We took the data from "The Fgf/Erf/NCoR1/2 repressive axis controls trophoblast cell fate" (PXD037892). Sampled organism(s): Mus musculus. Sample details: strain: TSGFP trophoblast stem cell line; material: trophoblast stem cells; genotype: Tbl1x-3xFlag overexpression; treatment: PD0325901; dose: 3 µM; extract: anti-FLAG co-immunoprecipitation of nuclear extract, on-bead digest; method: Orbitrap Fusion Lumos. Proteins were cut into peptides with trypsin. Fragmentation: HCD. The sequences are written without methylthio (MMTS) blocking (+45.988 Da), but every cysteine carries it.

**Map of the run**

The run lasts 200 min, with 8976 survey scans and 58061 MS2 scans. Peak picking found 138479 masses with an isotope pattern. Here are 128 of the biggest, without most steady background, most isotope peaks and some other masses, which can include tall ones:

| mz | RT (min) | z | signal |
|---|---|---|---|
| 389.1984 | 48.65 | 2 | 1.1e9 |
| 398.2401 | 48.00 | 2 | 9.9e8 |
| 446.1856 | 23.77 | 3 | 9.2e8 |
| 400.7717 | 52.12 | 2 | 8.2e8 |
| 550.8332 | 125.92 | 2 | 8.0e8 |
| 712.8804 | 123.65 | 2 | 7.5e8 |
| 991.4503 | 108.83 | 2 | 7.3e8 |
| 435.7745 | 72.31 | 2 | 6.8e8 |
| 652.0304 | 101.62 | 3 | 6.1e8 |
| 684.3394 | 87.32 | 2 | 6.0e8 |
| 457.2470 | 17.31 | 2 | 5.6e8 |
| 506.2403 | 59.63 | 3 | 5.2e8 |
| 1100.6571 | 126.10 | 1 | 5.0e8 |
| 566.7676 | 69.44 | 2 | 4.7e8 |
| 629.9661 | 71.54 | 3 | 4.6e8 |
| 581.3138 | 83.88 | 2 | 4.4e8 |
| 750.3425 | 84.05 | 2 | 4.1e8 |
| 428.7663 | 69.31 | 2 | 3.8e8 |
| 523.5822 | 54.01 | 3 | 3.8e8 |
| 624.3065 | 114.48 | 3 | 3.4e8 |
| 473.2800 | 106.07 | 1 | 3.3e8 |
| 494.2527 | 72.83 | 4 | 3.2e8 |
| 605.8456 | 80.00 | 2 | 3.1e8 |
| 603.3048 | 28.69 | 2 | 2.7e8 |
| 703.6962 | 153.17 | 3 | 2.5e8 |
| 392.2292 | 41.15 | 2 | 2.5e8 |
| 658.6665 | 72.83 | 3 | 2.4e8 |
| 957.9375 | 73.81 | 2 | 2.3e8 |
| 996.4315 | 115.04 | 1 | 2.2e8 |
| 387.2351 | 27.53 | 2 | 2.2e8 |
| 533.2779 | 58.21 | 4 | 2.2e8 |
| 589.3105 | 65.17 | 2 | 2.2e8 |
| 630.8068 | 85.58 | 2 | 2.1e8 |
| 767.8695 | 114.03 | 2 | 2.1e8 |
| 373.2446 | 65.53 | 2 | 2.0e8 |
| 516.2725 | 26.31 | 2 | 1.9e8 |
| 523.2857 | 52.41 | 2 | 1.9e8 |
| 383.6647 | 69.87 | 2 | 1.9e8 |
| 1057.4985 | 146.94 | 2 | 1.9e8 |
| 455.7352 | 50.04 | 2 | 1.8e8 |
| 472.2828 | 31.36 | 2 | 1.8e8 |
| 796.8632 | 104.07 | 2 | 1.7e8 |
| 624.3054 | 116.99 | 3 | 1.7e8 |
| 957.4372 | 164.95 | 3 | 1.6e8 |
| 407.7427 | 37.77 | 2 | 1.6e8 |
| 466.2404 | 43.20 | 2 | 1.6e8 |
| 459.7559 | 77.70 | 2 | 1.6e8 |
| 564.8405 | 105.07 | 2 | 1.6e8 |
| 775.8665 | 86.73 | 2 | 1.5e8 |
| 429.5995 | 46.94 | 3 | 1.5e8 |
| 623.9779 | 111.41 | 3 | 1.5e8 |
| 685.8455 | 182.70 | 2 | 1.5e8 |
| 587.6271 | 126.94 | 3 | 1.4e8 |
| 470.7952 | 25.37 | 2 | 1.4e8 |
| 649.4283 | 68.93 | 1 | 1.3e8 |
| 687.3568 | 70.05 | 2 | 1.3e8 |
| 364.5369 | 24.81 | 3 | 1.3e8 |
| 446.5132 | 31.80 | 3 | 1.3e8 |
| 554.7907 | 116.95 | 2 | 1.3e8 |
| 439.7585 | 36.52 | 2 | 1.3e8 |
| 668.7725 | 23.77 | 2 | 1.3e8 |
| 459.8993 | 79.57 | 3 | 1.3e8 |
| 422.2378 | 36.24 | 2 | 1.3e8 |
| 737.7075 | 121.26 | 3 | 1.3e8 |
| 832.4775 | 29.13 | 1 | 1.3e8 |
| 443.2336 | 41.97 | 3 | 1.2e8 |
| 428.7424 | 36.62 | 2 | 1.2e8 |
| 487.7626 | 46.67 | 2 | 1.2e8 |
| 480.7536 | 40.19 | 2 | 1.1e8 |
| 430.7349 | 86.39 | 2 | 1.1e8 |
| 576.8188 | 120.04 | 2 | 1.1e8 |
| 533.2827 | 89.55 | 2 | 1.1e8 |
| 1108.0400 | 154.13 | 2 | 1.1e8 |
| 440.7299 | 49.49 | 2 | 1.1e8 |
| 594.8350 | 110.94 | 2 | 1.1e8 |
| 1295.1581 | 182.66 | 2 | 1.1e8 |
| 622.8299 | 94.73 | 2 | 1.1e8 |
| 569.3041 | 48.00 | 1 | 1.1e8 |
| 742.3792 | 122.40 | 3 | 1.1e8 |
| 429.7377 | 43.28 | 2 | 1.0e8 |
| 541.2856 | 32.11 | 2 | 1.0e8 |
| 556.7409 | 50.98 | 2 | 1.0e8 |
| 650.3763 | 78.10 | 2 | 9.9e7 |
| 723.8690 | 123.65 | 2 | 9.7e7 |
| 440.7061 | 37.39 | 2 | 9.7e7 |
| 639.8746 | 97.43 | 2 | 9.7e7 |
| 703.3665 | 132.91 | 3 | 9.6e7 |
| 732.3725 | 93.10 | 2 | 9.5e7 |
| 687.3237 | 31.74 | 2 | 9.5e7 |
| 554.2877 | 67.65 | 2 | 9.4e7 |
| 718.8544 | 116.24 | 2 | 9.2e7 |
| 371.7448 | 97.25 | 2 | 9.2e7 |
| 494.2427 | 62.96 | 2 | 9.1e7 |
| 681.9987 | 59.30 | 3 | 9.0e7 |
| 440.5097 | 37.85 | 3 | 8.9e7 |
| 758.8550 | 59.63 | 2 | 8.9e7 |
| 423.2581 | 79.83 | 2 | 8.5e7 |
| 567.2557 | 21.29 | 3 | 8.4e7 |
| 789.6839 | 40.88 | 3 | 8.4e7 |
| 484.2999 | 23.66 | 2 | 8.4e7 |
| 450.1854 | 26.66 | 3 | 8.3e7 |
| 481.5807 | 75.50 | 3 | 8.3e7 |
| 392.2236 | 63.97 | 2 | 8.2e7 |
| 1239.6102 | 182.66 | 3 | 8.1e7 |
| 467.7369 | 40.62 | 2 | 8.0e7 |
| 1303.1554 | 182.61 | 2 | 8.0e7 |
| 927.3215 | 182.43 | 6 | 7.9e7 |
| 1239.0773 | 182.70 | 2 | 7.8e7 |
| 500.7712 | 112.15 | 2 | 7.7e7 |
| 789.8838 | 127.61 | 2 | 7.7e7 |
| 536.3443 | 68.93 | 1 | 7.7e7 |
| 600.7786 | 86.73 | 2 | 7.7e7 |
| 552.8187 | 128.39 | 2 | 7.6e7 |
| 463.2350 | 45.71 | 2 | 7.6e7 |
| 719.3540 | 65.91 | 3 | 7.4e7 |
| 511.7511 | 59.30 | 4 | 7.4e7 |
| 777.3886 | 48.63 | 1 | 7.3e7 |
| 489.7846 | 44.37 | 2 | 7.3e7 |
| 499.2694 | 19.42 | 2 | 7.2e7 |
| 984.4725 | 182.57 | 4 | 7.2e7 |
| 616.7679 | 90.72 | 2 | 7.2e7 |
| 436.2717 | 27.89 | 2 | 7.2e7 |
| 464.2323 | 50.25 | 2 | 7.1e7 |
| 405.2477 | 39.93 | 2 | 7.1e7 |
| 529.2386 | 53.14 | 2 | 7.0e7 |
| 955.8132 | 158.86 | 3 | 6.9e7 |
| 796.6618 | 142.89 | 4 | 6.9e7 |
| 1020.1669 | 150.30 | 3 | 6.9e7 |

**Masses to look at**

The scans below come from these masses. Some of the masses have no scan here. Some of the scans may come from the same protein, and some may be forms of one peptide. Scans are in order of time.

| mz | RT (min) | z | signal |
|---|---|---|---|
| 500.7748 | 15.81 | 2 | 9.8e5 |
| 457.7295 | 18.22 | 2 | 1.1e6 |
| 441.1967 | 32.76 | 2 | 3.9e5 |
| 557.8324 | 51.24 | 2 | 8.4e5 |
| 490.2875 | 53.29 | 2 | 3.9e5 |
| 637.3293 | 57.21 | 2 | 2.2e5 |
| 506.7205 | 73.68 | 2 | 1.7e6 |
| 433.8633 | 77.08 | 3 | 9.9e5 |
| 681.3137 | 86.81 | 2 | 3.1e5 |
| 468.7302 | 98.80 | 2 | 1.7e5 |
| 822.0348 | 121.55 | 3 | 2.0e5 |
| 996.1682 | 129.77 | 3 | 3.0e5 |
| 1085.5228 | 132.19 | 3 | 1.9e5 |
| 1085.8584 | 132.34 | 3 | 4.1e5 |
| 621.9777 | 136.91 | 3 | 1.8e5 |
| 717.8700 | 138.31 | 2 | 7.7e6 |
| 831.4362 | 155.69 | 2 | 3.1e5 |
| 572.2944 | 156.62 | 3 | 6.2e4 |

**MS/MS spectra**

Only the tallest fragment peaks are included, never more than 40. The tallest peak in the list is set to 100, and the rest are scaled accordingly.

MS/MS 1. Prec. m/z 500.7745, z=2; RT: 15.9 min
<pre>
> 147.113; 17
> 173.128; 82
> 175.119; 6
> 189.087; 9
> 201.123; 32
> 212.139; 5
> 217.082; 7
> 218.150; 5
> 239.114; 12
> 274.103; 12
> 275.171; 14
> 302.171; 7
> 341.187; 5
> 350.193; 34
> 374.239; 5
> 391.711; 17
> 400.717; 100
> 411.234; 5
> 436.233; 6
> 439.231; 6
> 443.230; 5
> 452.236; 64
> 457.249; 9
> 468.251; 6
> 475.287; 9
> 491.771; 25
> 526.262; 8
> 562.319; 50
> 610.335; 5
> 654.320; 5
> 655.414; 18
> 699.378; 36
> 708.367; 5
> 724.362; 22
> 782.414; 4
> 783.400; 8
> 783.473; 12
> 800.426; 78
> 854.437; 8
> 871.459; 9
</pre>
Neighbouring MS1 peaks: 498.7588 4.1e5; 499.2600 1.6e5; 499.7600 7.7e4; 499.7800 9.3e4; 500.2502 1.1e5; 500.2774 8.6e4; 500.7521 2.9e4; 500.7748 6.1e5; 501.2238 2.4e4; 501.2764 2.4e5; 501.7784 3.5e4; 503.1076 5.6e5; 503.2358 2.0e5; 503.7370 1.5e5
Suggested sequence: SITHSTVGAK 99%
Protein: Histone-lysine N-methyltransferase EHMT1 (Ehmt1, Q5DW34)
Peak assignments:
<pre>
> 147.113; 17 <y1>
> 173.128; 82 <a2>
> 175.119; 6 <unknown>
> 189.087; 9 <int ST>
> 201.123; 32 <b2>
> 212.139; 5 <unknown>
> 217.082; 7 <unknown>
> 218.150; 5 <y2>
> 239.114; 12 <int TH>
> 274.103; 12 <unknown>
> 275.171; 14 <y3>
> 302.171; 7 <b3>
> 341.187; 5 <y7-18^2+>
> 350.193; 34 <y7^2+>
> 374.239; 5 <y4>
> 391.711; 17 <y8-18^2+>
> 400.717; 100 <y8^2+>
> 411.234; 5 <a4>
> 436.233; 6 <unknown>
> 439.231; 6 <b4>
> 443.230; 5 <unknown>
> 452.236; 64 <unknown>
> 457.249; 9 <unknown>
> 468.251; 6 <unknown>
> 475.287; 9 <y5>
> 491.771; 25 <precursor-18^2+>
> 526.262; 8 <b5>
> 562.319; 50 <y6>
> 610.335; 5 <unknown>
> 654.320; 5 <unknown>
> 655.414; 18 <unknown>
> 699.378; 36 <y7>
> 708.367; 5 <b7-18>
> 724.362; 22 <unknown>
> 782.414; 4 <y8-18>
> 783.400; 8 <b8>
> 783.473; 12 <unknown>
> 800.426; 78 <y8>
> 854.437; 8 <b9>
> 871.459; 9 <unknown>
</pre>

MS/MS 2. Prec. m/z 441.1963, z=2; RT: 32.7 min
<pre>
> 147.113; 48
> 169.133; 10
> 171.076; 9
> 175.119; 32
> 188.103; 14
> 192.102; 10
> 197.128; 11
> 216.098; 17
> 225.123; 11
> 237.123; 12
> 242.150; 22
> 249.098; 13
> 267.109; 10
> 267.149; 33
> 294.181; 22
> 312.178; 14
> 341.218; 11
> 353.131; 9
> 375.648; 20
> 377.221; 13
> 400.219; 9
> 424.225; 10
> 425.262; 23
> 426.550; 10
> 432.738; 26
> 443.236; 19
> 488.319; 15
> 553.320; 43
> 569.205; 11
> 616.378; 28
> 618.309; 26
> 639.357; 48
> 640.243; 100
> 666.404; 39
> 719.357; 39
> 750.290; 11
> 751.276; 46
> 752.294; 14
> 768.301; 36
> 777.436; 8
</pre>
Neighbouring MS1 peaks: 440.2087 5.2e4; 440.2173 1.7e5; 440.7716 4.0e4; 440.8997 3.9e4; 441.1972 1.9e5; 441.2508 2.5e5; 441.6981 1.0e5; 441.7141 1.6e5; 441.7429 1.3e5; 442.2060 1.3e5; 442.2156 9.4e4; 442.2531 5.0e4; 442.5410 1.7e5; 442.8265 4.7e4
Suggested sequence: IQAESGCK 99%
Protein: Far upstream element (FUSE) binding protein 3 (Fubp3, Q3TIX6)
Peak assignments:
<pre>
> 147.113; 48 <y1>
> 169.133; 10 <unknown>
> 171.076; 9 <unknown>
> 175.119; 32 <unknown>
> 188.103; 14 <unknown>
> 192.102; 10 <unknown>
> 197.128; 11 <unknown>
> 216.098; 17 <unknown>
> 225.123; 11 <b2-17>
> 237.123; 12 <unknown>
> 242.150; 22 <b2>
> 249.098; 13 <unknown>
> 267.109; 10 <unknown>
> 267.149; 33 <unknown>
> 294.181; 22 <unknown>
> 312.178; 14 <unknown>
> 341.218; 11 <unknown>
> 353.131; 9 <y3>
> 375.648; 20 <y7-18^2+>
> 377.221; 13 <unknown>
> 400.219; 9 <unknown>
> 424.225; 10 <unknown>
> 425.262; 23 <unknown>
> 426.550; 10 <unknown>
> 432.738; 26 <unknown>
> 443.236; 19 <unknown>
> 488.319; 15 <unknown>
> 553.320; 43 <unknown>
> 569.205; 11 <y5>
> 616.378; 28 <unknown>
> 618.309; 26 <unknown>
> 639.357; 48 <unknown>
> 640.243; 100 <y6>
> 666.404; 39 <unknown>
> 719.357; 39 <unknown>
> 750.290; 11 <y7-18>
> 751.276; 46 <y7-17>
> 752.294; 14 <unknown>
> 768.301; 36 <y7>
> 777.436; 8 <unknown>
</pre>

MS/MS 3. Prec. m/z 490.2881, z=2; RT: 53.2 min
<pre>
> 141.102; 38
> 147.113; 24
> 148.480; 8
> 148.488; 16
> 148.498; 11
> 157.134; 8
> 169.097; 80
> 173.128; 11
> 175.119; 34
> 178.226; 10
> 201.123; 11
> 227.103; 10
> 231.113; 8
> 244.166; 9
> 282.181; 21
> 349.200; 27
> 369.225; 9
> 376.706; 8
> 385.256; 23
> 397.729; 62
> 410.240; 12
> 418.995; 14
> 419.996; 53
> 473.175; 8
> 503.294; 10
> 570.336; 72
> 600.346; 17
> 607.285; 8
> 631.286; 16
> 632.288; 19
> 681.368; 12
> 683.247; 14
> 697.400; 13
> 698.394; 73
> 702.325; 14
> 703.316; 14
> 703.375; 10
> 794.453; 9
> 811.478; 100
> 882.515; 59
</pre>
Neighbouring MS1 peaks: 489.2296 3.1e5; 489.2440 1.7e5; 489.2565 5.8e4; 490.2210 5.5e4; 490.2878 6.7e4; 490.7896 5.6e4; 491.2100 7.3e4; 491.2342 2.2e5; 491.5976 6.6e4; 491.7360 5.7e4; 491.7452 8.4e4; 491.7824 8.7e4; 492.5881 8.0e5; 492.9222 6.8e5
Suggested sequence: PALQGQPLR 99%
Protein: Histone-lysine N-methyltransferase EHMT1 (Ehmt1, Q5DW34)
Peak assignments:
<pre>
> 141.102; 38 <a2>
> 147.113; 24 <unknown>
> 148.480; 8 <unknown>
> 148.488; 16 <unknown>
> 148.498; 11 <unknown>
> 157.134; 8 <unknown>
> 169.097; 80 <b2>
> 173.128; 11 <unknown>
> 175.119; 34 <y1>
> 178.226; 10 <unknown>
> 201.123; 11 <unknown>
> 227.103; 10 <unknown>
> 231.113; 8 <unknown>
> 244.166; 9 <unknown>
> 282.181; 21 <b3>
> 349.200; 27 <unknown>
> 369.225; 9 <unknown>
> 376.706; 8 <unknown>
> 385.256; 23 <y3>
> 397.729; 62 <y7-17^2+>
> 410.240; 12 <b4>
> 418.995; 14 <unknown>
> 419.996; 53 <unknown>
> 473.175; 8 <unknown>
> 503.294; 10 <unknown>
> 570.336; 72 <y5>
> 600.346; 17 <unknown>
> 607.285; 8 <unknown>
> 631.286; 16 <unknown>
> 632.288; 19 <unknown>
> 681.368; 12 <y6-17>
> 683.247; 14 <unknown>
> 697.400; 13 <unknown>
> 698.394; 73 <y6>
> 702.325; 14 <unknown>
> 703.316; 14 <unknown>
> 703.375; 10 <unknown>
> 794.453; 9 <y7-17>
> 811.478; 100 <y7>
> 882.515; 59 <y8>
</pre>

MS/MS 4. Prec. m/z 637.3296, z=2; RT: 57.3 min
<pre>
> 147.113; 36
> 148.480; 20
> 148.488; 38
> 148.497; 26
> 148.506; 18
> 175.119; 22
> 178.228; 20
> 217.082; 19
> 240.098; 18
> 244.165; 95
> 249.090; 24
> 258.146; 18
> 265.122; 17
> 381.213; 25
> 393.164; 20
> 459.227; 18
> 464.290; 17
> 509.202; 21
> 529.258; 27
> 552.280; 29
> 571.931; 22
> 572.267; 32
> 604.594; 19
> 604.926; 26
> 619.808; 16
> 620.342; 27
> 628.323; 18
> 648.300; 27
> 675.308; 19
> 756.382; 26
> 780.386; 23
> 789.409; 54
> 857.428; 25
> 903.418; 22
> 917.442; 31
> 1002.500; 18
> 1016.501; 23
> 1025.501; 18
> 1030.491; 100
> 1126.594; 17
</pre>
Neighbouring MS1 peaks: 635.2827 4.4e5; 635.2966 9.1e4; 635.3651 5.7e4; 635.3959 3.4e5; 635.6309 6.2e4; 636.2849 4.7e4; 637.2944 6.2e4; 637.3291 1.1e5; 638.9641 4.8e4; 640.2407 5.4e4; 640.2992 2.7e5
Suggested sequence: GISVHISNAEPK and a sodium ion in place of a proton (+21.982 Da), position not fixed by the fragments 90%
Protein: TAR DNA-binding protein 43 (Tardbp, Q921F2)
Peak assignments:
<pre>
> 147.113; 36 <y1>
> 148.480; 20 <unknown>
> 148.488; 38 <unknown>
> 148.497; 26 <unknown>
> 148.506; 18 <unknown>
> 175.119; 22 <unknown>
> 178.228; 20 <unknown>
> 217.082; 19 <unknown>
> 240.098; 18 <unknown>
> 244.165; 95 <y2>
> 249.090; 24 <unknown>
> 258.146; 18 <b3>
> 265.122; 17 <unknown>
> 381.213; 25 <unknown>
> 393.164; 20 <unknown>
> 459.227; 18 <y8^2+>
> 464.290; 17 <unknown>
> 509.202; 21 <unknown>
> 529.258; 27 <unknown>
> 552.280; 29 <y10^2+>
> 571.931; 22 <unknown>
> 572.267; 32 <unknown>
> 604.594; 19 <unknown>
> 604.926; 26 <unknown>
> 619.808; 16 <unknown>
> 620.342; 27 <unknown>
> 628.323; 18 <precursor-18^2+>
> 648.300; 27 <unknown>
> 675.308; 19 <unknown>
> 756.382; 26 <unknown>
> 780.386; 23 <y7>
> 789.409; 54 <unknown>
> 857.428; 25 <unknown>
> 903.418; 22 <unknown>
> 917.442; 31 <y8>
> 1002.500; 18 <a10>
> 1016.501; 23 <y9>
> 1025.501; 18 <unknown>
> 1030.491; 100 <b10>
> 1126.594; 17 <unknown>
</pre>

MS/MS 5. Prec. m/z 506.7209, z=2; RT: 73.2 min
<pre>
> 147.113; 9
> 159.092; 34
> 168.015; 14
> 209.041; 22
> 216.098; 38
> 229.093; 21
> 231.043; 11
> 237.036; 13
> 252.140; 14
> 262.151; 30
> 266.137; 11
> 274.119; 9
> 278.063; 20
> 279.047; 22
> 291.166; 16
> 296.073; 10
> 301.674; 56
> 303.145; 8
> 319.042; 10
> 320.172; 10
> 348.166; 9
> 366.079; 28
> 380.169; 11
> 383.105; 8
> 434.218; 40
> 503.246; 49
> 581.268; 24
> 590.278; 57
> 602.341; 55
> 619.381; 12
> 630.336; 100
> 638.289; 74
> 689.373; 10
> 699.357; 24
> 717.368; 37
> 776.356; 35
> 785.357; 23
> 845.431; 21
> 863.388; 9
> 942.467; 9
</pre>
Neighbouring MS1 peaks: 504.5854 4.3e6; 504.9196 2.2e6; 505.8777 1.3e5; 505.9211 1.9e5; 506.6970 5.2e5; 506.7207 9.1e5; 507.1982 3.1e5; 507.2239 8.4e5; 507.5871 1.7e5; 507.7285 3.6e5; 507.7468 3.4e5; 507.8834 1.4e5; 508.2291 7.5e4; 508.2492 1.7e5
Suggested sequence: YRNPVSQC 99%
Protein: TAR DNA-binding protein 43 (Tardbp, Q921F2)
Peak assignments:
<pre>
> 147.113; 9 <unknown>
> 159.092; 34 <unknown>
> 168.015; 14 <y1>
> 209.041; 22 <unknown>
> 216.098; 38 <unknown>
> 229.093; 21 <unknown>
> 231.043; 11 <unknown>
> 237.036; 13 <unknown>
> 252.140; 14 <unknown>
> 262.151; 30 <unknown>
> 266.137; 11 <b4^2+>
> 274.119; 9 <unknown>
> 278.063; 20 <y2-18>
> 279.047; 22 <y2-17>
> 291.166; 16 <unknown>
> 296.073; 10 <y2>
> 301.674; 56 <unknown>
> 303.145; 8 <b2-17>
> 319.042; 10 <unknown>
> 320.172; 10 <b2>
> 348.166; 9 <unknown>
> 366.079; 28 <y3-17>
> 380.169; 11 <unknown>
> 383.105; 8 <y3>
> 434.218; 40 <b3>
> 503.246; 49 <unknown>
> 581.268; 24 <unknown>
> 590.278; 57 <unknown>
> 602.341; 55 <a5>
> 619.381; 12 <unknown>
> 630.336; 100 <b5>
> 638.289; 74 <unknown>
> 689.373; 10 <a6>
> 699.357; 24 <b6-18>
> 717.368; 37 <b6>
> 776.356; 35 <unknown>
> 785.357; 23 <unknown>
> 845.431; 21 <b7>
> 863.388; 9 <unknown>
> 942.467; 9 <unknown>
</pre>

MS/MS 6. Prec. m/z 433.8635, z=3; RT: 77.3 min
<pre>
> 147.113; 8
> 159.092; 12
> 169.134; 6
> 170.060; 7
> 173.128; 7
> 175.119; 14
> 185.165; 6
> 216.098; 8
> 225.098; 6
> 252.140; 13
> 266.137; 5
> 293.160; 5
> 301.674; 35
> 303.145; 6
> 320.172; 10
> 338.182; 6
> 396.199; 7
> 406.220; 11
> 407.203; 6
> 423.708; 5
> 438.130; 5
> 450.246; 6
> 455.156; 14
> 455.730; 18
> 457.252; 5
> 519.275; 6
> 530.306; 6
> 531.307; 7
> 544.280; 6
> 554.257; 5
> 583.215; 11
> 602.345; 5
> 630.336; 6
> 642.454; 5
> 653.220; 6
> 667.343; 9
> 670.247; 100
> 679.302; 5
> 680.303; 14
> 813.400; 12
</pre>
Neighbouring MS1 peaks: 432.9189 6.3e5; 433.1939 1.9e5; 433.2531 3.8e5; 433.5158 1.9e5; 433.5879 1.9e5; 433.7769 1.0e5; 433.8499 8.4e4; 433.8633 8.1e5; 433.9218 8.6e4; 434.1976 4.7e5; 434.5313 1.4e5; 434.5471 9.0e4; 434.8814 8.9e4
Relative to scan 5, the neutral mass is about 287.14 Da heavier. Recurring here: scan 5's b2, b4^2+ and b5. Moved by the same mass: that scan's y1 to 455.156 (y3 here), y2 to 583.215 (y4 here), y3 to 670.247 (y5 here).
Suggested sequence: YRNPVSQCMR 99%
Protein: TAR DNA-binding protein 43 (Tardbp, Q921F2)
Peak assignments:
<pre>
> 147.113; 8 <unknown>
> 159.092; 12 <unknown>
> 169.134; 6 <unknown>
> 170.060; 7 <unknown>
> 173.128; 7 <unknown>
> 175.119; 14 <y1>
> 185.165; 6 <unknown>
> 216.098; 8 <int SQ>
> 225.098; 6 <unknown>
> 252.140; 13 <unknown>
> 266.137; 5 <b4^2+>
> 293.160; 5 <unknown>
> 301.674; 35 <unknown>
> 303.145; 6 <b2-17>
> 320.172; 10 <b2>
> 338.182; 6 <unknown>
> 396.199; 7 <unknown>
> 406.220; 11 <a3>
> 407.203; 6 <unknown>
> 423.708; 5 <unknown>
> 438.130; 5 <y3-17>
> 450.246; 6 <unknown>
> 455.156; 14 <y3>
> 455.730; 18 <unknown>
> 457.252; 5 <unknown>
> 519.275; 6 <unknown>
> 530.306; 6 <unknown>
> 531.307; 7 <unknown>
> 544.280; 6 <unknown>
> 554.257; 5 <unknown>
> 583.215; 11 <y4>
> 602.345; 5 <a5>
> 630.336; 6 <b5>
> 642.454; 5 <unknown>
> 653.220; 6 <y5-17>
> 667.343; 9 <unknown>
> 670.247; 100 <y5>
> 679.302; 5 <unknown>
> 680.303; 14 <unknown>
> 813.400; 12 <unknown>
</pre>

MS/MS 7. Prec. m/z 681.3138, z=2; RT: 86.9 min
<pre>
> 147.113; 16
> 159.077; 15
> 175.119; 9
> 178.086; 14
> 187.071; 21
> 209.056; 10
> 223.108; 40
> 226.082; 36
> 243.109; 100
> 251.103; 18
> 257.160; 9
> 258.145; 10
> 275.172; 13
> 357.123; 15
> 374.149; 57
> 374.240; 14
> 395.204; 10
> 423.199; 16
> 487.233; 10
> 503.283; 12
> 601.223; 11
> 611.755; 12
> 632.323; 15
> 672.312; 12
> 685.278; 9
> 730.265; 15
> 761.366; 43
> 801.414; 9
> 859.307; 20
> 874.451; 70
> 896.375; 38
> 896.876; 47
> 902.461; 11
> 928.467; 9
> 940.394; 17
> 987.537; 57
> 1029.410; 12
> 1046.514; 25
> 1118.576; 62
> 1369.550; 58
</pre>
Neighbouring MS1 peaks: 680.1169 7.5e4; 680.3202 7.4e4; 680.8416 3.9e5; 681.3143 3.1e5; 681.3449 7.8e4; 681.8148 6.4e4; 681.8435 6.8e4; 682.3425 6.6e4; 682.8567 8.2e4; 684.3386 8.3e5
Suggested sequence: DAEGSTCLHLAAK 90%
Protein: Histone-lysine N-methyltransferase EHMT1 (Ehmt1, Q5DW34)
Peak assignments:
<pre>
> 147.113; 16 <y1>
> 159.077; 15 <a2>
> 175.119; 9 <unknown>
> 178.086; 14 <unknown>
> 187.071; 21 <b2>
> 209.056; 10 <unknown>
> 223.108; 40 <unknown>
> 226.082; 36 <unknown>
> 243.109; 100 <unknown>
> 251.103; 18 <unknown>
> 257.160; 9 <unknown>
> 258.145; 10 <unknown>
> 275.172; 13 <unknown>
> 357.123; 15 <unknown>
> 374.149; 57 <unknown>
> 374.240; 14 <unknown>
> 395.204; 10 <unknown>
> 423.199; 16 <unknown>
> 487.233; 10 <unknown>
> 503.283; 12 <unknown>
> 601.223; 11 <unknown>
> 611.755; 12 <unknown>
> 632.323; 15 <unknown>
> 672.312; 12 <precursor-18^2+>
> 685.278; 9 <unknown>
> 730.265; 15 <unknown>
> 761.366; 43 <unknown>
> 801.414; 9 <y7>
> 859.307; 20 <unknown>
> 874.451; 70 <unknown>
> 896.375; 38 <unknown>
> 896.876; 47 <unknown>
> 902.461; 11 <y8>
> 928.467; 9 <unknown>
> 940.394; 17 <unknown>
> 987.537; 57 <unknown>
> 1029.410; 12 <unknown>
> 1046.514; 25 <y10>
> 1118.576; 62 <unknown>
> 1369.550; 58 <unknown>
</pre>

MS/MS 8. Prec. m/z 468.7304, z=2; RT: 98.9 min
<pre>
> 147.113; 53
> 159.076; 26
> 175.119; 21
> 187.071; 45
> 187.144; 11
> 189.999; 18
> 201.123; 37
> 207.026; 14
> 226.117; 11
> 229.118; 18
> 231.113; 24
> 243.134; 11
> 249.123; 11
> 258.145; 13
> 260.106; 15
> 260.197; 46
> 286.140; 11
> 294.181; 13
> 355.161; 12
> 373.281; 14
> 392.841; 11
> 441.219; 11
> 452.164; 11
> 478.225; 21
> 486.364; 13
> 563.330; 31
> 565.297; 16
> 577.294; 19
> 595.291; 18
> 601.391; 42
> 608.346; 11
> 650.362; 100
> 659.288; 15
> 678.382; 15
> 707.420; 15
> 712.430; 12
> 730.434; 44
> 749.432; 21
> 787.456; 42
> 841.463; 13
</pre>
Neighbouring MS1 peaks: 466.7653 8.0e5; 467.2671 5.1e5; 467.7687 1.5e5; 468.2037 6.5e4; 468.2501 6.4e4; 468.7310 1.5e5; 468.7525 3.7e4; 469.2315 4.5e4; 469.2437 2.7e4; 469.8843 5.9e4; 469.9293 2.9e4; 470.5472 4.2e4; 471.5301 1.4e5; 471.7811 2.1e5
Suggested sequence: CGEDLIIK 99%
Protein: TAR DNA-binding protein 43 (Tardbp, Q921F2)
Peak assignments:
<pre>
> 147.113; 53 <y1>
> 159.076; 26 <unknown>
> 175.119; 21 <unknown>
> 187.071; 45 <unknown>
> 187.144; 11 <unknown>
> 189.999; 18 <unknown>
> 201.123; 37 <unknown>
> 207.026; 14 <b2>
> 226.117; 11 <unknown>
> 229.118; 18 <unknown>
> 231.113; 24 <unknown>
> 243.134; 11 <unknown>
> 249.123; 11 <unknown>
> 258.145; 13 <unknown>
> 260.106; 15 <unknown>
> 260.197; 46 <y2>
> 286.140; 11 <unknown>
> 294.181; 13 <unknown>
> 355.161; 12 <unknown>
> 373.281; 14 <y3>
> 392.841; 11 <unknown>
> 441.219; 11 <unknown>
> 452.164; 11 <unknown>
> 478.225; 21 <unknown>
> 486.364; 13 <y4>
> 563.330; 31 <unknown>
> 565.297; 16 <unknown>
> 577.294; 19 <unknown>
> 595.291; 18 <unknown>
> 601.391; 42 <y5>
> 608.346; 11 <unknown>
> 650.362; 100 <unknown>
> 659.288; 15 <unknown>
> 678.382; 15 <unknown>
> 707.420; 15 <unknown>
> 712.430; 12 <y6-18>
> 730.434; 44 <y6>
> 749.432; 21 <unknown>
> 787.456; 42 <y7>
> 841.463; 13 <unknown>
</pre>

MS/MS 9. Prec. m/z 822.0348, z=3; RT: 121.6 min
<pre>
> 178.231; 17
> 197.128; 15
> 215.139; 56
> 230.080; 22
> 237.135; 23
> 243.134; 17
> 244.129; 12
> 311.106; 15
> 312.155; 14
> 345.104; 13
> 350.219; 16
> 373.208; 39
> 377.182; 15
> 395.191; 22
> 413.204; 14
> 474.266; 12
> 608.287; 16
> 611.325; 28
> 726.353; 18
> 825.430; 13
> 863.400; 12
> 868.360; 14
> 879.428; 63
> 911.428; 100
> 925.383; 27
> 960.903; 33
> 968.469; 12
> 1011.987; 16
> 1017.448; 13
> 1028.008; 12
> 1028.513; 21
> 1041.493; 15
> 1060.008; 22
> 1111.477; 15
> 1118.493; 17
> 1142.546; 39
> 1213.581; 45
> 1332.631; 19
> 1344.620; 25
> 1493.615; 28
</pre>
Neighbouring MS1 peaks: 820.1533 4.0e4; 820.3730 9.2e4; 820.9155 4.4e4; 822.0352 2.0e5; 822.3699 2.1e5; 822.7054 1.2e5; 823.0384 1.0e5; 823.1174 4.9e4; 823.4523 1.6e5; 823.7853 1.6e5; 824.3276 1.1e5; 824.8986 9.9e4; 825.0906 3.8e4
Suggested sequence: EISTLANNQCMATESVDHELGR 99%
Protein: Histone-lysine N-methyltransferase EHMT1 (Ehmt1, Q5DW34)
Peak assignments:
<pre>
> 178.231; 17 <unknown>
> 197.128; 15 <unknown>
> 215.139; 56 <a2>
> 230.080; 22 <unknown>
> 237.135; 23 <unknown>
> 243.134; 17 <b2>
> 244.129; 12 <unknown>
> 311.106; 15 <unknown>
> 312.155; 14 <b3-18>
> 345.104; 13 <unknown>
> 350.219; 16 <unknown>
> 373.208; 39 <int STLA>
> 377.182; 15 <unknown>
> 395.191; 22 <unknown>
> 413.204; 14 <b4-18>
> 474.266; 12 <y4>
> 608.287; 16 <unknown>
> 611.325; 28 <y5>
> 726.353; 18 <y6>
> 825.430; 13 <unknown>
> 863.400; 12 <unknown>
> 868.360; 14 <y15^2+>
> 879.428; 63 <unknown>
> 911.428; 100 <unknown>
> 925.383; 27 <y16^2+>
> 960.903; 33 <y17^2+>
> 968.469; 12 <unknown>
> 1011.987; 16 <unknown>
> 1017.448; 13 <y18^2+>
> 1028.008; 12 <unknown>
> 1028.513; 21 <unknown>
> 1041.493; 15 <y9>
> 1060.008; 22 <unknown>
> 1111.477; 15 <y20^2+>
> 1118.493; 17 <unknown>
> 1142.546; 39 <y10>
> 1213.581; 45 <y11>
> 1332.631; 19 <unknown>
> 1344.620; 25 <y12>
> 1493.615; 28 <y13>
</pre>

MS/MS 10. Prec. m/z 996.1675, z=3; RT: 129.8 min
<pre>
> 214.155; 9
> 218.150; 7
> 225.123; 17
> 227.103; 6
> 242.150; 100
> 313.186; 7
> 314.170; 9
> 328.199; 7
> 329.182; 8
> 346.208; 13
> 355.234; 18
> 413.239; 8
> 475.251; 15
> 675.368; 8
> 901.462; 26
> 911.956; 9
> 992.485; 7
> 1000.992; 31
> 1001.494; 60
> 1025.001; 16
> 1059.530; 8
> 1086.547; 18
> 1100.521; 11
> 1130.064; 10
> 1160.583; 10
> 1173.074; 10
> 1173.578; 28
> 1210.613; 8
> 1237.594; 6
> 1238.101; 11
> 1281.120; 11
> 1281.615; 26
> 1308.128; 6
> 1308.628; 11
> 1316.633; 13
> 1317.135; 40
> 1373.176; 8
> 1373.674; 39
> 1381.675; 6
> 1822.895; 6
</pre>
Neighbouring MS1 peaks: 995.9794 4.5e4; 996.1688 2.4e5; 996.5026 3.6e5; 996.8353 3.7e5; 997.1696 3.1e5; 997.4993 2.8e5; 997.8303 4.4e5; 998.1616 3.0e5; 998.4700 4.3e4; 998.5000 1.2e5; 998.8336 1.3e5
Suggested sequence: IQIASESSGIPERPCVLTGTPESIEQAK 90%
Protein: Far upstream element (FUSE) binding protein 3 (Fubp3, Q3TIX6)
Peak assignments:
<pre>
> 214.155; 9 <a2>
> 218.150; 7 <y2>
> 225.123; 17 <b2-17>
> 227.103; 6 <int PE>
> 242.150; 100 <b2>
> 313.186; 7 <int QIA>
> 314.170; 9 <unknown>
> 328.199; 7 <y3-18>
> 329.182; 8 <y3-17>
> 346.208; 13 <y3>
> 355.234; 18 <b3>
> 413.239; 8 <unknown>
> 475.251; 15 <y4>
> 675.368; 8 <y6>
> 901.462; 26 <y8>
> 911.956; 9 <unknown>
> 992.485; 7 <y18-17^2+>
> 1000.992; 31 <y18^2+>
> 1001.494; 60 <y18^2+ isotope>
> 1025.001; 16 <unknown>
> 1059.530; 8 <y10>
> 1086.547; 18 <unknown>
> 1100.521; 11 <unknown>
> 1130.064; 10 <unknown>
> 1160.583; 10 <y11>
> 1173.074; 10 <y22^2+>
> 1173.578; 28 <y22^2+ isotope>
> 1210.613; 8 <unknown>
> 1237.594; 6 <y23^2+>
> 1238.101; 11 <y23^2+ isotope>
> 1281.120; 11 <y24^2+>
> 1281.615; 26 <y24^2+ isotope>
> 1308.128; 6 <y25-17^2+>
> 1308.628; 11 <y25-17^2+ isotope>
> 1316.633; 13 <y25^2+>
> 1317.135; 40 <y25^2+ isotope>
> 1373.176; 8 <y26^2+>
> 1373.674; 39 <unknown>
> 1381.675; 6 <unknown>
> 1822.895; 6 <unknown>
</pre>

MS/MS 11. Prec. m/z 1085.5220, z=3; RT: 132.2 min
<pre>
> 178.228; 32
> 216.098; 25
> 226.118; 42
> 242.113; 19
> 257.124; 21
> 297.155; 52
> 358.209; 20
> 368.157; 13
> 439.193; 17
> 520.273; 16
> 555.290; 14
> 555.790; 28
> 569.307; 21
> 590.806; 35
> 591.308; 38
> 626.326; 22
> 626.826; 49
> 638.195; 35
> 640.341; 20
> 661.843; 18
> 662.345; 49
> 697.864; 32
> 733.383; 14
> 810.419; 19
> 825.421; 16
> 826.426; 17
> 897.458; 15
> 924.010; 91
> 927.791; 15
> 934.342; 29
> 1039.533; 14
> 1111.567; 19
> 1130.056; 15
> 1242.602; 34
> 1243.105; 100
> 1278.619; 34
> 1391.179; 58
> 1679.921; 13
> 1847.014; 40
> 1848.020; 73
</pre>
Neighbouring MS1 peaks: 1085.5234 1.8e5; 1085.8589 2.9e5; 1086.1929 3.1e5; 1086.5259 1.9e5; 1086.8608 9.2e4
Suggested sequence: SQSTAPQAPECFDPAGPAGLVRPTSGLSQGPGK 60%
Protein: Histone-lysine N-methyltransferase EHMT1 (Ehmt1, Q5DW34), if the peptide is right
Peak assignments:
<pre>
> 178.228; 32 <unknown>
> 216.098; 25 <b2>
> 226.118; 42 <unknown>
> 242.113; 19 <unknown>
> 257.124; 21 <unknown>
> 297.155; 52 <unknown>
> 358.209; 20 <y4>
> 368.157; 13 <unknown>
> 439.193; 17 <unknown>
> 520.273; 16 <unknown>
> 555.290; 14 <y6-18>
> 555.790; 28 <unknown>
> 569.307; 21 <unknown>
> 590.806; 35 <unknown>
> 591.308; 38 <unknown>
> 626.326; 22 <unknown>
> 626.826; 49 <unknown>
> 638.195; 35 <unknown>
> 640.341; 20 <unknown>
> 661.843; 18 <unknown>
> 662.345; 49 <unknown>
> 697.864; 32 <unknown>
> 733.383; 14 <unknown>
> 810.419; 19 <unknown>
> 825.421; 16 <unknown>
> 826.426; 17 <unknown>
> 897.458; 15 <unknown>
> 924.010; 91 <y20^2+>
> 927.791; 15 <unknown>
> 934.342; 29 <unknown>
> 1039.533; 14 <unknown>
> 1111.567; 19 <unknown>
> 1130.056; 15 <unknown>
> 1242.602; 34 <y25^2+>
> 1243.105; 100 <unknown>
> 1278.619; 34 <unknown>
> 1391.179; 58 <unknown>
> 1679.921; 13 <unknown>
> 1847.014; 40 <y20>
> 1848.020; 73 <y20 isotope>
</pre>

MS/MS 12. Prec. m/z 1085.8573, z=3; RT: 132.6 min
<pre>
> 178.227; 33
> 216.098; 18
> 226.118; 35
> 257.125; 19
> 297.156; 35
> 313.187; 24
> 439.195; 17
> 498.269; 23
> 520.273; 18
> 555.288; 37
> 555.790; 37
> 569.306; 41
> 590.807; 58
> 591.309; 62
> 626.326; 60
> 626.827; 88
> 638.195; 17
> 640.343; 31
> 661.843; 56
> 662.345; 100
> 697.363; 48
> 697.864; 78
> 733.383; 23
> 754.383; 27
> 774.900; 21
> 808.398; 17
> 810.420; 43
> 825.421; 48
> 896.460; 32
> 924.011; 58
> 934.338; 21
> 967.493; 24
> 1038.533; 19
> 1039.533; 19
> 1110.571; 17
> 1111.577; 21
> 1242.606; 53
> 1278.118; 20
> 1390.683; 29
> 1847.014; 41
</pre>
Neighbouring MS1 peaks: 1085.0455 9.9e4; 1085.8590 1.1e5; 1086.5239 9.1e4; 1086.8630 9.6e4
Suggested sequence: SQSTAPQAPECFDPAGPAGLVRPTSGLSQGPGK picked at isotope +1 60%
Protein: Histone-lysine N-methyltransferase EHMT1 (Ehmt1, Q5DW34), if the peptide is right
Peak assignments:
<pre>
> 178.227; 33 <unknown>
> 216.098; 18 <b2>
> 226.118; 35 <unknown>
> 257.125; 19 <unknown>
> 297.156; 35 <unknown>
> 313.187; 24 <unknown>
> 439.195; 17 <unknown>
> 498.269; 23 <unknown>
> 520.273; 18 <unknown>
> 555.288; 37 <y6-18>
> 555.790; 37 <unknown>
> 569.306; 41 <unknown>
> 590.807; 58 <unknown>
> 591.309; 62 <unknown>
> 626.326; 60 <unknown>
> 626.827; 88 <unknown>
> 638.195; 17 <unknown>
> 640.343; 31 <unknown>
> 661.843; 56 <unknown>
> 662.345; 100 <unknown>
> 697.363; 48 <unknown>
> 697.864; 78 <unknown>
> 733.383; 23 <unknown>
> 754.383; 27 <unknown>
> 774.900; 21 <unknown>
> 808.398; 17 <unknown>
> 810.420; 43 <unknown>
> 825.421; 48 <unknown>
> 896.460; 32 <unknown>
> 924.011; 58 <y20^2+>
> 934.338; 21 <unknown>
> 967.493; 24 <unknown>
> 1038.533; 19 <unknown>
> 1039.533; 19 <unknown>
> 1110.571; 17 <unknown>
> 1111.577; 21 <unknown>
> 1242.606; 53 <y25^2+>
> 1278.118; 20 <y26^2+>
> 1390.683; 29 <y28^2+>
> 1847.014; 41 <y20>
</pre>

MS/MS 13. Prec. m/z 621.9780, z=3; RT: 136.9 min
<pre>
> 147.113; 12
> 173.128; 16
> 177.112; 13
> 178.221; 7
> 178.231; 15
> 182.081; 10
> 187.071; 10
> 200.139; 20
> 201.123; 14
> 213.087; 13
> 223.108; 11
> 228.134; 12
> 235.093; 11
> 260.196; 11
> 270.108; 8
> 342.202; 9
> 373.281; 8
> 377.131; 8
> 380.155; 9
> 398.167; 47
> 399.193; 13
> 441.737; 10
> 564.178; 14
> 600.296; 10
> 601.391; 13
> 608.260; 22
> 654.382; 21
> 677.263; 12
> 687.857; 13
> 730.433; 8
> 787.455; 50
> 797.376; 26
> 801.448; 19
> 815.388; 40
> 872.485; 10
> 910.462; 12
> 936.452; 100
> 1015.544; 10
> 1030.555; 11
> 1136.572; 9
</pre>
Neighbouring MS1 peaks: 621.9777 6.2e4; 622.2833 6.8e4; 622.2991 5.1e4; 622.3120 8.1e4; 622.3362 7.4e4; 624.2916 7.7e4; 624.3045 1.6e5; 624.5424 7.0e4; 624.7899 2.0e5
Compared with scan 8, this peptide measures about 927.47 Da heavier. Shared peaks include scan 8's y1, y2, y3, y5, y6 and y7.
Suggested sequence: ADDKVAQSLCGEDLIIK 99%
Protein: TAR DNA-binding protein 43 (Tardbp, Q921F2)
Peak assignments:
<pre>
> 147.113; 12 <y1>
> 173.128; 16 <int SL-28>
> 177.112; 13 <unknown>
> 178.221; 7 <unknown>
> 178.231; 15 <unknown>
> 182.081; 10 <unknown>
> 187.071; 10 <b2>
> 200.139; 20 <unknown>
> 201.123; 14 <int SL>
> 213.087; 13 <unknown>
> 223.108; 11 <unknown>
> 228.134; 12 <unknown>
> 235.093; 11 <unknown>
> 260.196; 11 <y2>
> 270.108; 8 <unknown>
> 342.202; 9 <int DLI>
> 373.281; 8 <y3>
> 377.131; 8 <unknown>
> 380.155; 9 <unknown>
> 398.167; 47 <unknown>
> 399.193; 13 <b8-18^2+>
> 441.737; 10 <unknown>
> 564.178; 14 <unknown>
> 600.296; 10 <b6>
> 601.391; 13 <y5>
> 608.260; 22 <unknown>
> 654.382; 21 <unknown>
> 677.263; 12 <unknown>
> 687.857; 13 <unknown>
> 730.433; 8 <y6>
> 787.455; 50 <y7>
> 797.376; 26 <b8-18>
> 801.448; 19 <unknown>
> 815.388; 40 <b8>
> 872.485; 10 <unknown>
> 910.462; 12 <b9-18>
> 936.452; 100 <y8>
> 1015.544; 10 <unknown>
> 1030.555; 11 <unknown>
> 1136.572; 9 <y10>
</pre>

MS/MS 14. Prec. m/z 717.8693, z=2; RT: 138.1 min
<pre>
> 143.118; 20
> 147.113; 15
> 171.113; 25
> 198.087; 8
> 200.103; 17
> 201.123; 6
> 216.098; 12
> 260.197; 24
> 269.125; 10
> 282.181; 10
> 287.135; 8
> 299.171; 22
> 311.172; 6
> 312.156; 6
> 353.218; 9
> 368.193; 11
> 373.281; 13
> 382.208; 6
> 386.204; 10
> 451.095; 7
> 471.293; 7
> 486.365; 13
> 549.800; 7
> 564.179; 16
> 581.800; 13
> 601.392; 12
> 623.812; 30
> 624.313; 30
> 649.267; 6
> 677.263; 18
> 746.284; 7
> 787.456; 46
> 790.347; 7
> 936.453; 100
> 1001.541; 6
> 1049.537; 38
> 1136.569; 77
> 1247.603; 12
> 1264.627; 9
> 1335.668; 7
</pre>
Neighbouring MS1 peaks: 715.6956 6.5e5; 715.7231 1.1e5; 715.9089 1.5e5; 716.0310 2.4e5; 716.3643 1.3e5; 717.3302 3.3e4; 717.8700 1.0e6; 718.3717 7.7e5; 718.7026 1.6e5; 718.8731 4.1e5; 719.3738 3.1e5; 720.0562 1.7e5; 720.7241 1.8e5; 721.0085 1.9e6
Relative to scan 13, this peptide measures about 429.19 Da lighter. Shared peaks include scan 13's y1, y2, y3, y5, y7, y8 and y10. Moved by the same mass: scan 13's b6 to 171.113 (b2 here), b8 to 386.204 (b4 here).
Suggested sequence: VAQSLCGEDLIIK 99%
Protein: TAR DNA-binding protein 43 (Tardbp, Q921F2)
Peak assignments:
<pre>
> 143.118; 20 <a2>
> 147.113; 15 <y1>
> 171.113; 25 <b2>
> 198.087; 8 <int QS-18>
> 200.103; 17 <int AQ>
> 201.123; 6 <int SL>
> 216.098; 12 <int QS>
> 260.197; 24 <y2>
> 269.125; 10 <int AQS-18>
> 282.181; 10 <unknown>
> 287.135; 8 <int AQS>
> 299.171; 22 <b3>
> 311.172; 6 <unknown>
> 312.156; 6 <unknown>
> 353.218; 9 <unknown>
> 368.193; 11 <b4-18>
> 373.281; 13 <y3>
> 382.208; 6 <unknown>
> 386.204; 10 <b4>
> 451.095; 7 <int CGED>
> 471.293; 7 <unknown>
> 486.365; 13 <y4>
> 549.800; 7 <unknown>
> 564.179; 16 <unknown>
> 581.800; 13 <unknown>
> 601.392; 12 <y5>
> 623.812; 30 <y11-18^2+>
> 624.313; 30 <y11-18^2+ isotope>
> 649.267; 6 <unknown>
> 677.263; 18 <unknown>
> 746.284; 7 <unknown>
> 787.456; 46 <y7>
> 790.347; 7 <unknown>
> 936.453; 100 <y8>
> 1001.541; 6 <unknown>
> 1049.537; 38 <y9>
> 1136.569; 77 <y10>
> 1247.603; 12 <y11-17>
> 1264.627; 9 <y11>
> 1335.668; 7 <y12>
</pre>

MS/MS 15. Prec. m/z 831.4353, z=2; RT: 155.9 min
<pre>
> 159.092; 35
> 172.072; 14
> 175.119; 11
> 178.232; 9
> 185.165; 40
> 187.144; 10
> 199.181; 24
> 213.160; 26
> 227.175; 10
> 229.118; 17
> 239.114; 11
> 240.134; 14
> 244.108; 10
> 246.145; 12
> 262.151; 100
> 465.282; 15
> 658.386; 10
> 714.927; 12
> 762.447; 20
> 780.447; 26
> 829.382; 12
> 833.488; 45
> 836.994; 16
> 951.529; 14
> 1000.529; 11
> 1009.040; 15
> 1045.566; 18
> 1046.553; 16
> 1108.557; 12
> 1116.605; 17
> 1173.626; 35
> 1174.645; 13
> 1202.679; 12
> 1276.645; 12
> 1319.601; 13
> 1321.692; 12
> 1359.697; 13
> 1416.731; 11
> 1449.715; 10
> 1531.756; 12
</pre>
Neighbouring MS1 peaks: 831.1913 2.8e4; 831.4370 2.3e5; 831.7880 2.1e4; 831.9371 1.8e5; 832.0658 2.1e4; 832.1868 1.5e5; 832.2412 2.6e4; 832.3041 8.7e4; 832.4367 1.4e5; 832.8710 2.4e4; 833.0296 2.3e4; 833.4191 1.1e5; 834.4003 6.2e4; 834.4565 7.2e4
Suggested sequence: LVEGILHAPDAGWGNL 99%
Protein: TAR DNA-binding protein 43 (Tardbp, Q921F2)
Peak assignments:
<pre>
> 159.092; 35 <imm(W)>
> 172.072; 14 <int GN>
> 175.119; 11 <unknown>
> 178.232; 9 <unknown>
> 185.165; 40 <a2>
> 187.144; 10 <unknown>
> 199.181; 24 <int IL-28>
> 213.160; 26 <b2>
> 227.175; 10 <int IL>
> 229.118; 17 <y2-17>
> 239.114; 11 <unknown>
> 240.134; 14 <unknown>
> 244.108; 10 <int GW>
> 246.145; 12 <y2>
> 262.151; 100 <unknown>
> 465.282; 15 <unknown>
> 658.386; 10 <unknown>
> 714.927; 12 <unknown>
> 762.447; 20 <b7>
> 780.447; 26 <unknown>
> 829.382; 12 <y8>
> 833.488; 45 <b8>
> 836.994; 16 <unknown>
> 951.529; 14 <unknown>
> 1000.529; 11 <unknown>
> 1009.040; 15 <unknown>
> 1045.566; 18 <b10>
> 1046.553; 16 <unknown>
> 1108.557; 12 <unknown>
> 1116.605; 17 <b11>
> 1173.626; 35 <b12>
> 1174.645; 13 <unknown>
> 1202.679; 12 <unknown>
> 1276.645; 12 <unknown>
> 1319.601; 13 <unknown>
> 1321.692; 12 <unknown>
> 1359.697; 13 <b13>
> 1416.731; 11 <b14>
> 1449.715; 10 <y14>
> 1531.756; 12 <y15-17>
</pre>

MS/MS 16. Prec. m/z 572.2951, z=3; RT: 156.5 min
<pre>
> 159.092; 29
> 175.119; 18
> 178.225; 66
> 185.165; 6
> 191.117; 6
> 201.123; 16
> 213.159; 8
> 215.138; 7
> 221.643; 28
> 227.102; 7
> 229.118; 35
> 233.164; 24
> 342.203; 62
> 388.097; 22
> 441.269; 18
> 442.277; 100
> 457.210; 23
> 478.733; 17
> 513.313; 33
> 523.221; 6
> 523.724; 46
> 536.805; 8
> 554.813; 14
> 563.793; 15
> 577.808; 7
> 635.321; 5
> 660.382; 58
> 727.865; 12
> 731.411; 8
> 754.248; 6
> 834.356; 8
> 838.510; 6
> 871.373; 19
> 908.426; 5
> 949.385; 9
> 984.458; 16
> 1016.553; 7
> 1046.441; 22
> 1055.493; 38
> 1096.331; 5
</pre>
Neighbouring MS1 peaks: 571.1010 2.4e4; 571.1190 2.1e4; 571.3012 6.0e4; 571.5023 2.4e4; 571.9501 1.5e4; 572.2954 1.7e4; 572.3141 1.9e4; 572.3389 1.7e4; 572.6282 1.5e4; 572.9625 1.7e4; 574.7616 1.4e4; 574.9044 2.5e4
Suggested sequence: FLWDHGDIAFAPLGR 99%
Protein: TATA box-binding protein-associated factor RNA polymerase I subunit C (Taf1c, Q6PDZ2)
Peak assignments:
<pre>
> 159.092; 29 <imm(W)>
> 175.119; 18 <y1>
> 178.225; 66 <unknown>
> 185.165; 6 <unknown>
> 191.117; 6 <unknown>
> 201.123; 16 <int DI-28>
> 213.159; 8 <unknown>
> 215.138; 7 <unknown>
> 221.643; 28 <y4^2+>
> 227.102; 7 <unknown>
> 229.118; 35 <int DI>
> 233.164; 24 <a2>
> 342.203; 62 <unknown>
> 388.097; 22 <unknown>
> 441.269; 18 <unknown>
> 442.277; 100 <y4>
> 457.210; 23 <unknown>
> 478.733; 17 <unknown>
> 513.313; 33 <y5>
> 523.221; 6 <unknown>
> 523.724; 46 <unknown>
> 536.805; 8 <unknown>
> 554.813; 14 <unknown>
> 563.793; 15 <unknown>
> 577.808; 7 <unknown>
> 635.321; 5 <unknown>
> 660.382; 58 <y6>
> 727.865; 12 <y13^2+>
> 731.411; 8 <unknown>
> 754.248; 6 <unknown>
> 834.356; 8 <unknown>
> 838.510; 6 <unknown>
> 871.373; 19 <b7>
> 908.426; 5 <unknown>
> 949.385; 9 <unknown>
> 984.458; 16 <b8>
> 1016.553; 7 <y10>
> 1046.441; 22 <unknown>
> 1055.493; 38 <b9>
> 1096.331; 5 <unknown>
</pre>

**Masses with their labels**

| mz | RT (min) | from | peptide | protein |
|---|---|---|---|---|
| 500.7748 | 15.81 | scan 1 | SITHSTVGAK | Ehmt1 |
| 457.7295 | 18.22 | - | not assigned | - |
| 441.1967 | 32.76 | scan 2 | IQAESGCK | Fubp3 |
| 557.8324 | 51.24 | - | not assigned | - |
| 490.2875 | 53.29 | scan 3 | PALQGQPLR | Ehmt1 |
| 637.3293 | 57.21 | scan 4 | GISVHISNAEPK and a sodium ion in place of a proton (+21.982 Da), position not fixed by the fragments | Tardbp |
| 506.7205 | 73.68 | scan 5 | YRNPVSQC | Tardbp |
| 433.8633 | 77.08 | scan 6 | YRNPVSQCMR | Tardbp |
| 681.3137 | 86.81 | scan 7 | DAEGSTCLHLAAK | Ehmt1 |
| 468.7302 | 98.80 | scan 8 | CGEDLIIK | Tardbp |
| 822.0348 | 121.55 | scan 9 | EISTLANNQCMATESVDHELGR | Ehmt1 |
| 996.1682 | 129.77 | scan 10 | IQIASESSGIPERPCVLTGTPESIEQAK | Fubp3 |
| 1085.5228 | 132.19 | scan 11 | SQSTAPQAPECFDPAGPAGLVRPTSGLSQGPGK (uncertain) | Ehmt1, if the peptide is right |
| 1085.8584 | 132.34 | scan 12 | SQSTAPQAPECFDPAGPAGLVRPTSGLSQGPGK picked at isotope +1 (uncertain) | Ehmt1, if the peptide is right |
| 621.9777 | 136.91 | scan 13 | ADDKVAQSLCGEDLIIK | Tardbp |
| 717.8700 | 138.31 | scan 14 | VAQSLCGEDLIIK | Tardbp |
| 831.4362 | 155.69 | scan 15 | LVEGILHAPDAGWGNL | Tardbp |
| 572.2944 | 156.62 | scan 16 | FLWDHGDIAFAPLGR | Taf1c |

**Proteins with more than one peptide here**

- Scans 1, 3, 7 and 9: 4 peptides of Histone-lysine N-methyltransferase EHMT1 (Ehmt1, Q5DW34). These scans cover residues 131-139, 316-325, 531-552 and 834-846 of its 1296 residues. Scans 11 and 12 may belong here too.
- Scans 2 and 10: 2 peptides of Far upstream element (FUSE) binding protein 3 (Fubp3, Q3TIX6). These scans cover residues 103-138 of its 575 residues.
- Scans 4, 5, 6, 8, 13, 14 and 15: 7 peptides of TAR DNA-binding protein 43 (Tardbp, Q921F2). These scans cover residues 43-52, 56-71 and 235-263 of its 414 residues.